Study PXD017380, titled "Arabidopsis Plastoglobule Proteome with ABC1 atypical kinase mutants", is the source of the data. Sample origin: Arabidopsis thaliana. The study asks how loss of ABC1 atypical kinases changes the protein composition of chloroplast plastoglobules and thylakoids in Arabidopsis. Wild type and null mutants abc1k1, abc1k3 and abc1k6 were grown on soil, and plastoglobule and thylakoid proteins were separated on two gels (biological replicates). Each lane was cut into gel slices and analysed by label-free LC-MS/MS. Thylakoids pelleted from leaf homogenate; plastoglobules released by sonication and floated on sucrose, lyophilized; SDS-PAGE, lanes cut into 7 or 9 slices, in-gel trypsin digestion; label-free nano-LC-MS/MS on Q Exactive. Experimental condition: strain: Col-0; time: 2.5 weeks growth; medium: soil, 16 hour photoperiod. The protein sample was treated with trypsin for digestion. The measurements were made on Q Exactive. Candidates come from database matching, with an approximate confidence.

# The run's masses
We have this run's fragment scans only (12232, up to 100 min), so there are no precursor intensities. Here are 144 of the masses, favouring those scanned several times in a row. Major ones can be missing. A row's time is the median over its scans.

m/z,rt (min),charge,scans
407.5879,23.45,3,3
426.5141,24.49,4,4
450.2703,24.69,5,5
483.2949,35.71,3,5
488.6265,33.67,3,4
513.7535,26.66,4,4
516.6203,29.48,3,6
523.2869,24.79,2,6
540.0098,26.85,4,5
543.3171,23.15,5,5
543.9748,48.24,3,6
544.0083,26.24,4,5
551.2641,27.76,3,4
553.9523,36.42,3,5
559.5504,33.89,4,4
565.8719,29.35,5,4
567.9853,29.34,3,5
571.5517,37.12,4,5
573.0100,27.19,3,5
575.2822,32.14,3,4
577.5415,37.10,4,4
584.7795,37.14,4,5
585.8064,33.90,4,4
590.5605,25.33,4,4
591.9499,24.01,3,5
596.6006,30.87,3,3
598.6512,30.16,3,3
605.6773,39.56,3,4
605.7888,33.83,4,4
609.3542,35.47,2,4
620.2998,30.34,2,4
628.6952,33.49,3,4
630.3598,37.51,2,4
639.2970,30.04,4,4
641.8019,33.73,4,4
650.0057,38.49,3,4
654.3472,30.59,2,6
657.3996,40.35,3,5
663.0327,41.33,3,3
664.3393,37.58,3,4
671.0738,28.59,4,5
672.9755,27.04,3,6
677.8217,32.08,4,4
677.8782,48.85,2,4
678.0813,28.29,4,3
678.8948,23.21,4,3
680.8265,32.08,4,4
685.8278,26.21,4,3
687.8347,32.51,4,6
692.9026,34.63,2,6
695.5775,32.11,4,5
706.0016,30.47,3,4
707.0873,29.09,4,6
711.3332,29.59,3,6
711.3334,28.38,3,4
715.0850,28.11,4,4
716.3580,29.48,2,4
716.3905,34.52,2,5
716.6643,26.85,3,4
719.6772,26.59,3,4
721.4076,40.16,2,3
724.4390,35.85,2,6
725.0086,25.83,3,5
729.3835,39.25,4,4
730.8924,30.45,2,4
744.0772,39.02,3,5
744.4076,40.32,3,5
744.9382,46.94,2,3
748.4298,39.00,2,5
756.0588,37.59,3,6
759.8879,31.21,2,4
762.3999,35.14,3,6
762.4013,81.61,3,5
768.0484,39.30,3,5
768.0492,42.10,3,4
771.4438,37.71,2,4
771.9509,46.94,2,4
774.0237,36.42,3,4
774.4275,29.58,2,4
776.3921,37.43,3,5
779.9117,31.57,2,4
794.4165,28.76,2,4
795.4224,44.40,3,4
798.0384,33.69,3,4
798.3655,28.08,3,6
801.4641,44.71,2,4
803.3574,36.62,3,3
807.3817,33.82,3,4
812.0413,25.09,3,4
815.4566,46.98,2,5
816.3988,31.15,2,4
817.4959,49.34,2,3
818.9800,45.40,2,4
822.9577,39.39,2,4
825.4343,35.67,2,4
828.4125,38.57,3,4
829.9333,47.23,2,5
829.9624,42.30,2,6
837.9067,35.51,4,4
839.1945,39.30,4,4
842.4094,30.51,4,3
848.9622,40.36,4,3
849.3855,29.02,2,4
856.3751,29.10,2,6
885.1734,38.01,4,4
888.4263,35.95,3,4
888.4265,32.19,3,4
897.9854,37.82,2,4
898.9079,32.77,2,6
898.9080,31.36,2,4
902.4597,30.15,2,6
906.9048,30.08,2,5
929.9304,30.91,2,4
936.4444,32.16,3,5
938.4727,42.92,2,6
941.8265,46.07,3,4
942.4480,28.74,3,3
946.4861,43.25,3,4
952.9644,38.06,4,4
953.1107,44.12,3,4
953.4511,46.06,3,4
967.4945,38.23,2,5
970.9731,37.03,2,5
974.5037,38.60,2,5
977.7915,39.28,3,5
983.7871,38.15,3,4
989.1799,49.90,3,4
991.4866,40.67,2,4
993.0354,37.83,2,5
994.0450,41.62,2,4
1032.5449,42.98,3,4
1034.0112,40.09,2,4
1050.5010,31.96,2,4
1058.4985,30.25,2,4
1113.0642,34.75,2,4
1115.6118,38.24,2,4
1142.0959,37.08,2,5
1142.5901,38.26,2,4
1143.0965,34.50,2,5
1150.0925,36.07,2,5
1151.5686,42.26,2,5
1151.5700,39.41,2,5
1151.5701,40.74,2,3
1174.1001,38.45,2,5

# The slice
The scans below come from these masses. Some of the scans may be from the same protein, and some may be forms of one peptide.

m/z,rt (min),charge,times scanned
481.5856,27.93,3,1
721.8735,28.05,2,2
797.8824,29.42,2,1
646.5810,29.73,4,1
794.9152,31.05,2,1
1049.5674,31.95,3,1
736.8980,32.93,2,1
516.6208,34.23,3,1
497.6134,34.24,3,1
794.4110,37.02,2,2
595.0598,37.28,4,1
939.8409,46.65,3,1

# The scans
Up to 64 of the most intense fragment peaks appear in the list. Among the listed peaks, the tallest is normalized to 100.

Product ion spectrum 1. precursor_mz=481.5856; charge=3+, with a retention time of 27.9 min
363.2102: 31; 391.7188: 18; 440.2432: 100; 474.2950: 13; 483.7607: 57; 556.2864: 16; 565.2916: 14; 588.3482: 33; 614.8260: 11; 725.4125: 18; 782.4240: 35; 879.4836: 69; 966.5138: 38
Interpretation: DVVYSPGHNLSVR
Estimated probability: 99%
Protein: Probable carboxylesterase 4, mitochondrial (CXE4, Q9FX93)
Assigned peaks:
mz,ion
440.2432,y8++
879.4836,y8
483.7607,y9++
966.5138,y9
782.4240,y7
588.3482,y5
363.2102,y6++
725.4125,y6
391.7188,y7++
556.2864,y10-H2O++
565.2916,y10++
614.8260,y11++

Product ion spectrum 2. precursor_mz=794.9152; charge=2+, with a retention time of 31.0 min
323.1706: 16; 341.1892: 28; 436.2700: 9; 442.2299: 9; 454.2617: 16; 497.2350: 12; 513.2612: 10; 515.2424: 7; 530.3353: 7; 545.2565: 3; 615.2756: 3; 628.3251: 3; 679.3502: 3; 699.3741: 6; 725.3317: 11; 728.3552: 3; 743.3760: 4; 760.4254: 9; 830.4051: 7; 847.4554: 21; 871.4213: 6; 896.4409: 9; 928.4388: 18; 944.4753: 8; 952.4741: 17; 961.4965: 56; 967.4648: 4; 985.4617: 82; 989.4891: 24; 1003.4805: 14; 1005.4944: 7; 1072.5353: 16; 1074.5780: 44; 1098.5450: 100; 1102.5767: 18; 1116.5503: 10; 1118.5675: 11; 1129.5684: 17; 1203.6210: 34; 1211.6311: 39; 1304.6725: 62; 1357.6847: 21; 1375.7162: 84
Interpretation: NVATEINSTEQVVGK
Estimated probability: 99%
Protein: Magnesium-chelatase subunit ChlI-1, chloroplastic (CHLI1, P16127)
Assigned peaks:
mz,ion
1375.7162,y13
1304.6725,y12
961.4965,y9
1074.5780,y10
1203.6210,y11
847.4554,y8
1357.6847,y13-H2O
497.2350,b5-H2O
760.4254,y7
944.4753,y9-NH3
530.3353,y5
515.2424,b5
679.3502,y13-H2O++
628.3251,b6

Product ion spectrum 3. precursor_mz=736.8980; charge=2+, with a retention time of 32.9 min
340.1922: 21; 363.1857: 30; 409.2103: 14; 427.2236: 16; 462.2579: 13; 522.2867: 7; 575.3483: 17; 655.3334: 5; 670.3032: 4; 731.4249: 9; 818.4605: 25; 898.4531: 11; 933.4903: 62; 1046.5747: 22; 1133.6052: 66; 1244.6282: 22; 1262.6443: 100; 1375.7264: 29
Interpretation: PLESIDSGVLVSEK
Estimated probability: 99%
Protein: Magnesium-chelatase subunit ChlI-1, chloroplastic (CHLI1, P16127)
Assigned peaks:
mz,ion
1262.6443,y12
1133.6052,y11
933.4903,y9
363.1857,y3
1375.7264,y13
818.4605,y8
1046.5747,y10
1244.6282,y12-H2O
340.1922,b3
575.3483,y5
427.2236,b4
409.2103,b4-H2O
462.2579,y4
898.4531,b9
731.4249,y7
522.2867,b5-H2O
655.3334,b6

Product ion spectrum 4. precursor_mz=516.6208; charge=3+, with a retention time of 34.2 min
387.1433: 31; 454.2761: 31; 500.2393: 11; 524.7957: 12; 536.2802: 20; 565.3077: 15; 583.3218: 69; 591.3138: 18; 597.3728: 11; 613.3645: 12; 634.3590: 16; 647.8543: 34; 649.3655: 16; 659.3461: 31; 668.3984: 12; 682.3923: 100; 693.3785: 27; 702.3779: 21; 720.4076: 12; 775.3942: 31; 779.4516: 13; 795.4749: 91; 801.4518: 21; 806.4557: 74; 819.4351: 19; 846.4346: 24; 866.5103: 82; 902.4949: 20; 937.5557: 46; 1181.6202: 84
Interpretation: GPVIDEAALVEH(+57.02)LK
Estimated probability: 65%
Could also be: GPVIDEAALVEHLK(+57.02) - 5%
Too few site-determining ions to place the modification firmly.
Protein: Glycerate dehydrogenase HPR, peroxisomal (HPR, Q9C9W5), if the peptide is right
Assigned peaks for the leading candidate:
mz,ion
682.3923,y5
795.4749,y6
1181.6202,y10
866.5103,y7
583.3218,y4
937.5557,y8
647.8543,y11++
454.2761,y3
591.3138,y10++
565.3077,y4-H2O
524.7957,y9-H2O++

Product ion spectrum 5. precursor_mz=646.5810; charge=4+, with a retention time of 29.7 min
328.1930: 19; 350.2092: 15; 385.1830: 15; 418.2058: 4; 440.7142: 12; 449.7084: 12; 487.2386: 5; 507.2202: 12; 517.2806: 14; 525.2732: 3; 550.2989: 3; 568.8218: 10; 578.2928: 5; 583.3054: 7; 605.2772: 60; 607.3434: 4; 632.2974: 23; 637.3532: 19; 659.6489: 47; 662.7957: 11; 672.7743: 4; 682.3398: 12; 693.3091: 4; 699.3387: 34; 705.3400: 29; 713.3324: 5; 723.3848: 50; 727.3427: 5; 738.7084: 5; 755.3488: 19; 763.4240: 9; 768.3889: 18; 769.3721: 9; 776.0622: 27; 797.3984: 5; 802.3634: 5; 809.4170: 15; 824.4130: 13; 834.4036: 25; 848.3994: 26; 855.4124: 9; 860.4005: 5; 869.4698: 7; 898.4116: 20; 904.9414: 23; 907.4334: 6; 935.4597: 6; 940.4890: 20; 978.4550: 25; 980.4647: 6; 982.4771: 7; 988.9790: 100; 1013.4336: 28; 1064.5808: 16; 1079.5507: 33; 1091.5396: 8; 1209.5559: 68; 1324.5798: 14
Interpretation: GTVIVHPAIWGKDPVDEHDVQDR
Estimated probability: 99%
Protein: Probable carboxylesterase 4, mitochondrial (CXE4, Q9FX93)
Assigned peaks:
mz,ion
988.9790,y17++
1209.5559,y10
605.2772,y10++
659.6489,y17+++
705.3400,y18+++
1013.4336,y8
776.0622,y20+++
848.3994,y14++
904.9414,y15++
632.2974,y5
898.4116,y7
755.3488,y13++
385.1830,y6++
1324.5798,y11
517.2806,y4
507.2202,y8++
449.7084,y7++
662.7957,y11++
769.3721,y6
980.4647,y17-NH3++
418.2058,y3

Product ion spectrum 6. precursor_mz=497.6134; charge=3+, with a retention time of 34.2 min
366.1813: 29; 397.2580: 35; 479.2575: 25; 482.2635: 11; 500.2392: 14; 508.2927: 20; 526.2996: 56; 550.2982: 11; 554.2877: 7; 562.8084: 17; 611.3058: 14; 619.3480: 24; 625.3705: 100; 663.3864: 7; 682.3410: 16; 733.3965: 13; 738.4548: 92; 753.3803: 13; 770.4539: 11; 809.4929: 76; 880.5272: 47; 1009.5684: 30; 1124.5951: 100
Interpretation: GPVIDEAALVEHLK
Estimated probability: 98%
Protein: Glycerate dehydrogenase HPR, peroxisomal (HPR, Q9C9W5)
Assigned peaks:
mz,ion
1124.5951,y10
625.3705,y5
738.4548,y6
809.4929,y7
526.2996,y4
880.5272,y8
397.2580,y3
1009.5684,y9
366.1813,internal-VEH
619.3480,y11++
508.2927,y4-H2O
562.8084,y10++
682.3410,b7
611.3058,b6
753.3803,b8
482.2635,b5
554.2877,y10-NH3++

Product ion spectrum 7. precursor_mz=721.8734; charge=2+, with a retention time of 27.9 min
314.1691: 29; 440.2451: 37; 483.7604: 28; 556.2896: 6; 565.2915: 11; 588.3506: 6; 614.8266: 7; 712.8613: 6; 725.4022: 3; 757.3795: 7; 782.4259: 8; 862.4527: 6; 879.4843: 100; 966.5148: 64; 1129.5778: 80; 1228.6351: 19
Same neutral mass as scan 1, at another charge and at about the same time. Shared peaks include scan 1's y6, y7, y8, y8++, y9, y9++, y10++ and y11++.
Interpretation: DVVYSPGHNLSVR
Estimated probability: 99%
Protein: Probable carboxylesterase 4, mitochondrial (CXE4, Q9FX93)
Assigned peaks:
mz,ion
879.4843,y8
1129.5778,y10
966.5148,y9
440.2451,y8++
314.1691,b3
483.7604,y9++
1228.6351,y11
565.2915,y10++
782.4259,y7
614.8266,y11++
588.3506,y5
712.8613,precursor-H2O++
862.4527,y8-NH3
556.2896,y10-H2O++
725.4022,y6

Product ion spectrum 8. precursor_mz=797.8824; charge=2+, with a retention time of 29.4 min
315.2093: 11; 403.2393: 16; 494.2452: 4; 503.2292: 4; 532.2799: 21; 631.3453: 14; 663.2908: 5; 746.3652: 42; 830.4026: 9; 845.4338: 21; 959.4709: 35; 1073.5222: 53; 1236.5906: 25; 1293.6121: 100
Interpretation: MAVGYNNVDVEAANK
Estimated probability: 99%
Protein: Glycerate dehydrogenase HPR, peroxisomal (HPR, Q9C9W5)
Assigned peaks:
mz,ion
1293.6121,y12
1073.5222,y10
746.3652,y7
959.4709,y9
1236.5906,y11
845.4338,y8
532.2799,y5
631.3453,y6

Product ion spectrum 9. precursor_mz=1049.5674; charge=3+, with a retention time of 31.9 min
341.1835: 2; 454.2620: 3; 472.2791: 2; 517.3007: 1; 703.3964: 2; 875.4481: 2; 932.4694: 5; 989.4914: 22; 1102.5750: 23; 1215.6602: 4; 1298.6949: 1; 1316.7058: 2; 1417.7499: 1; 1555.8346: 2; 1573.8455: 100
Interpretation: (-17.03)-QLTQMFLAIIFFHTSEYILAIAIHGASK
Estimated probability: 40%
Protein: Protein-S-isoprenylcysteine O-methyltransferase B (ICMTB, Q93W54), if the peptide is right
Assigned peaks:
mz,ion
1573.8455,b13
1555.8346,b13-H2O

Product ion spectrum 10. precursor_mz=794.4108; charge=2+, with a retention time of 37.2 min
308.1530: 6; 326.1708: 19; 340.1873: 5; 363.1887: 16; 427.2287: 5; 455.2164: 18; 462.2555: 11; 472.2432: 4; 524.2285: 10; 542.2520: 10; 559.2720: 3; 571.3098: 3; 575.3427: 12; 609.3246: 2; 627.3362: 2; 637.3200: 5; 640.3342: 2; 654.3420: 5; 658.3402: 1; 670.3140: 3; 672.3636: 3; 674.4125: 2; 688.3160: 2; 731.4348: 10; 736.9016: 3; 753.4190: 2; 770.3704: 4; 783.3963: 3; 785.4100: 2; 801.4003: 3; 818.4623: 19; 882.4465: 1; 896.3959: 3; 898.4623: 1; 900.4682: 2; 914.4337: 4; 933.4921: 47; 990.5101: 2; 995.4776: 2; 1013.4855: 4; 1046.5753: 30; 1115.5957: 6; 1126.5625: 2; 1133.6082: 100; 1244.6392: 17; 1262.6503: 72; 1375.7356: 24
Relative to scan 3, the neutral mass is about 115.03 Da heavier. The peaks in common include that scan's y5, y7, y8, y9, y10, y11, y12 and y13. Moved by the same mass: scan 3's b3 to 455.2164 (b4 here), b4 to 542.2520 (b5 here), b6 to 770.3704 (b7 here), b9 to 1013.4855 (b10 here).
Interpretation: DPLESIDSGVLVSEK
Estimated probability: 99%
Protein: Magnesium-chelatase subunit ChlI-1, chloroplastic (CHLI1, P16127)
Assigned peaks:
mz,ion
1133.6082,y11
1262.6503,y12
933.4921,y9
1046.5753,y10
1375.7356,y13
326.1708,b3
818.4623,y8
455.2164,b4
1244.6392,y12-H2O
363.1887,y3
575.3427,y5
462.2555,y4
542.2520,b5
524.2285,b5-H2O
731.4348,y7
1115.5957,y11-H2O
340.1873,internal-PLE
637.3200,b6-H2O
1013.4855,b10
770.3704,b7
736.9016,y14++
896.3959,b9-H2O
674.4125,y6
1126.5625,b11
785.4100,precursor-H2O++
995.4776,b10-H2O

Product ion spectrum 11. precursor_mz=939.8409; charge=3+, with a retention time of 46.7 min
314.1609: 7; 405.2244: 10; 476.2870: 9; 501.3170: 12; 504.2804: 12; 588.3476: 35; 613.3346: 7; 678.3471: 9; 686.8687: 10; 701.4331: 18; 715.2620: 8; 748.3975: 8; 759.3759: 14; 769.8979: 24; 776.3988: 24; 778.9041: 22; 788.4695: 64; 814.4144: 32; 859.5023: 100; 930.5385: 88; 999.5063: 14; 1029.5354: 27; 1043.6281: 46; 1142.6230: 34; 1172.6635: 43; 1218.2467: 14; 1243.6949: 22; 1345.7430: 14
Interpretation: YGIAVGNTPGVLTETTAELAASLSLAAAR
Estimated probability: 90%
Protein: Glycerate dehydrogenase HPR, peroxisomal (HPR, Q9C9W5)
Assigned peaks:
mz,ion
859.5023,y9
930.5385,y10
788.4695,y8
1043.6281,y11
1172.6635,y12
588.3476,y6
1142.6230,b12
1029.5354,b11
776.3988,b8
1243.6949,y13
701.4331,y7
759.3759,b8-NH3
504.2804,b5
501.3170,y5
476.2870,a5
748.3975,a8

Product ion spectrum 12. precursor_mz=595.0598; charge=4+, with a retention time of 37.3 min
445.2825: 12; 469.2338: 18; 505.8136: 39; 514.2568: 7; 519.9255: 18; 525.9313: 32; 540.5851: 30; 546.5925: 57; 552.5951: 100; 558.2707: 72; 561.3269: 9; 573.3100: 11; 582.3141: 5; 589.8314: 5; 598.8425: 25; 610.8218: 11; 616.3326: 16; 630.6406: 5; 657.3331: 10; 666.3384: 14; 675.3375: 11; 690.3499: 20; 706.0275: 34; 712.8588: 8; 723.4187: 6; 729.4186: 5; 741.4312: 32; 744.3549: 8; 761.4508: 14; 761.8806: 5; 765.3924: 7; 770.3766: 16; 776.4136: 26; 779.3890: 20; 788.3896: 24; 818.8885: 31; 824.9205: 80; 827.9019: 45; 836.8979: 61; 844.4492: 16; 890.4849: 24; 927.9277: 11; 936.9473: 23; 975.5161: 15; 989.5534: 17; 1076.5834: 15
Interpretation: FILIGSGNPEEGELRPQLLDR and an aluminium ion in place of three protons (+23.958 Da), position not fixed by the fragments
Estimated probability: 40%
Protein: Magnesium-chelatase subunit ChlI-1, chloroplastic (CHLI1, P16127) (or a close relative), if the peptide is right
Assigned peaks:
mz,ion
836.8979,y14-NH3++
505.8136,y8++
741.4312,y6
525.9313,y13+++
818.8885,b15++
788.3896,y13++
936.9473,y17-H2O++
779.3890,y13-H2O++
666.3384,y11-H2O++
573.3100,y9-H2O++
675.3375,y11++
610.8218,y10++
723.4187,y6-H2O
582.3141,y9++

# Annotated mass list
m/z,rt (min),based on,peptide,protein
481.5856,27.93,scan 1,DVVYSPGHNLSVR,CXE4
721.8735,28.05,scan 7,DVVYSPGHNLSVR,CXE4
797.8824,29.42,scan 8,MAVGYNNVDVEAANK,HPR
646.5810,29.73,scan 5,GTVIVHPAIWGKDPVDEHDVQDR,CXE4
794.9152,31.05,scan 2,NVATEINSTEQVVGK,CHLI1
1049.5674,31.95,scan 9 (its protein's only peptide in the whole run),(-17.03)-QLTQMFLAIIFFHTSEYILAIAIHGASK (only a guess),"ICMTB, if the peptide is right (rests on one peptide)"
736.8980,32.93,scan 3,PLESIDSGVLVSEK,CHLI1
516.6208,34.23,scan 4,GPVIDEAALVEH(+57.02)LK (uncertain),"HPR, if the peptide is right"
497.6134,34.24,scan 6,GPVIDEAALVEHLK,HPR
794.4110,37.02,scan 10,DPLESIDSGVLVSEK,CHLI1
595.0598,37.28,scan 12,"FILIGSGNPEEGELRPQLLDR plus an aluminium ion in place of three protons (+23.958 Da), site not determined (only a guess)","CHLI1 (or a close relative), if the peptide is right"
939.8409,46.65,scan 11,YGIAVGNTPGVLTETTAELAASLSLAAAR,HPR

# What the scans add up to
- Scans 1, 5 and 7: 2 peptides of Probable carboxylesterase 4, mitochondrial (CXE4, Q9FX93). These scans cover residues 100-112 and 243-265 of its 374 residues.
- Scans 2, 3 and 10: 3 peptides of Magnesium-chelatase subunit ChlI-1, chloroplastic (CHLI1, P16127). These scans cover residues 63-77 and 404-418 of its 424 residues. Scan 12 may belong here too.
- Scans 6, 8 and 11: 3 peptides of Glycerate dehydrogenase HPR, peroxisomal (HPR, Q9C9W5). These scans cover residues 93-136 and 274-287 of its 386 residues. Scan 4 may belong here too.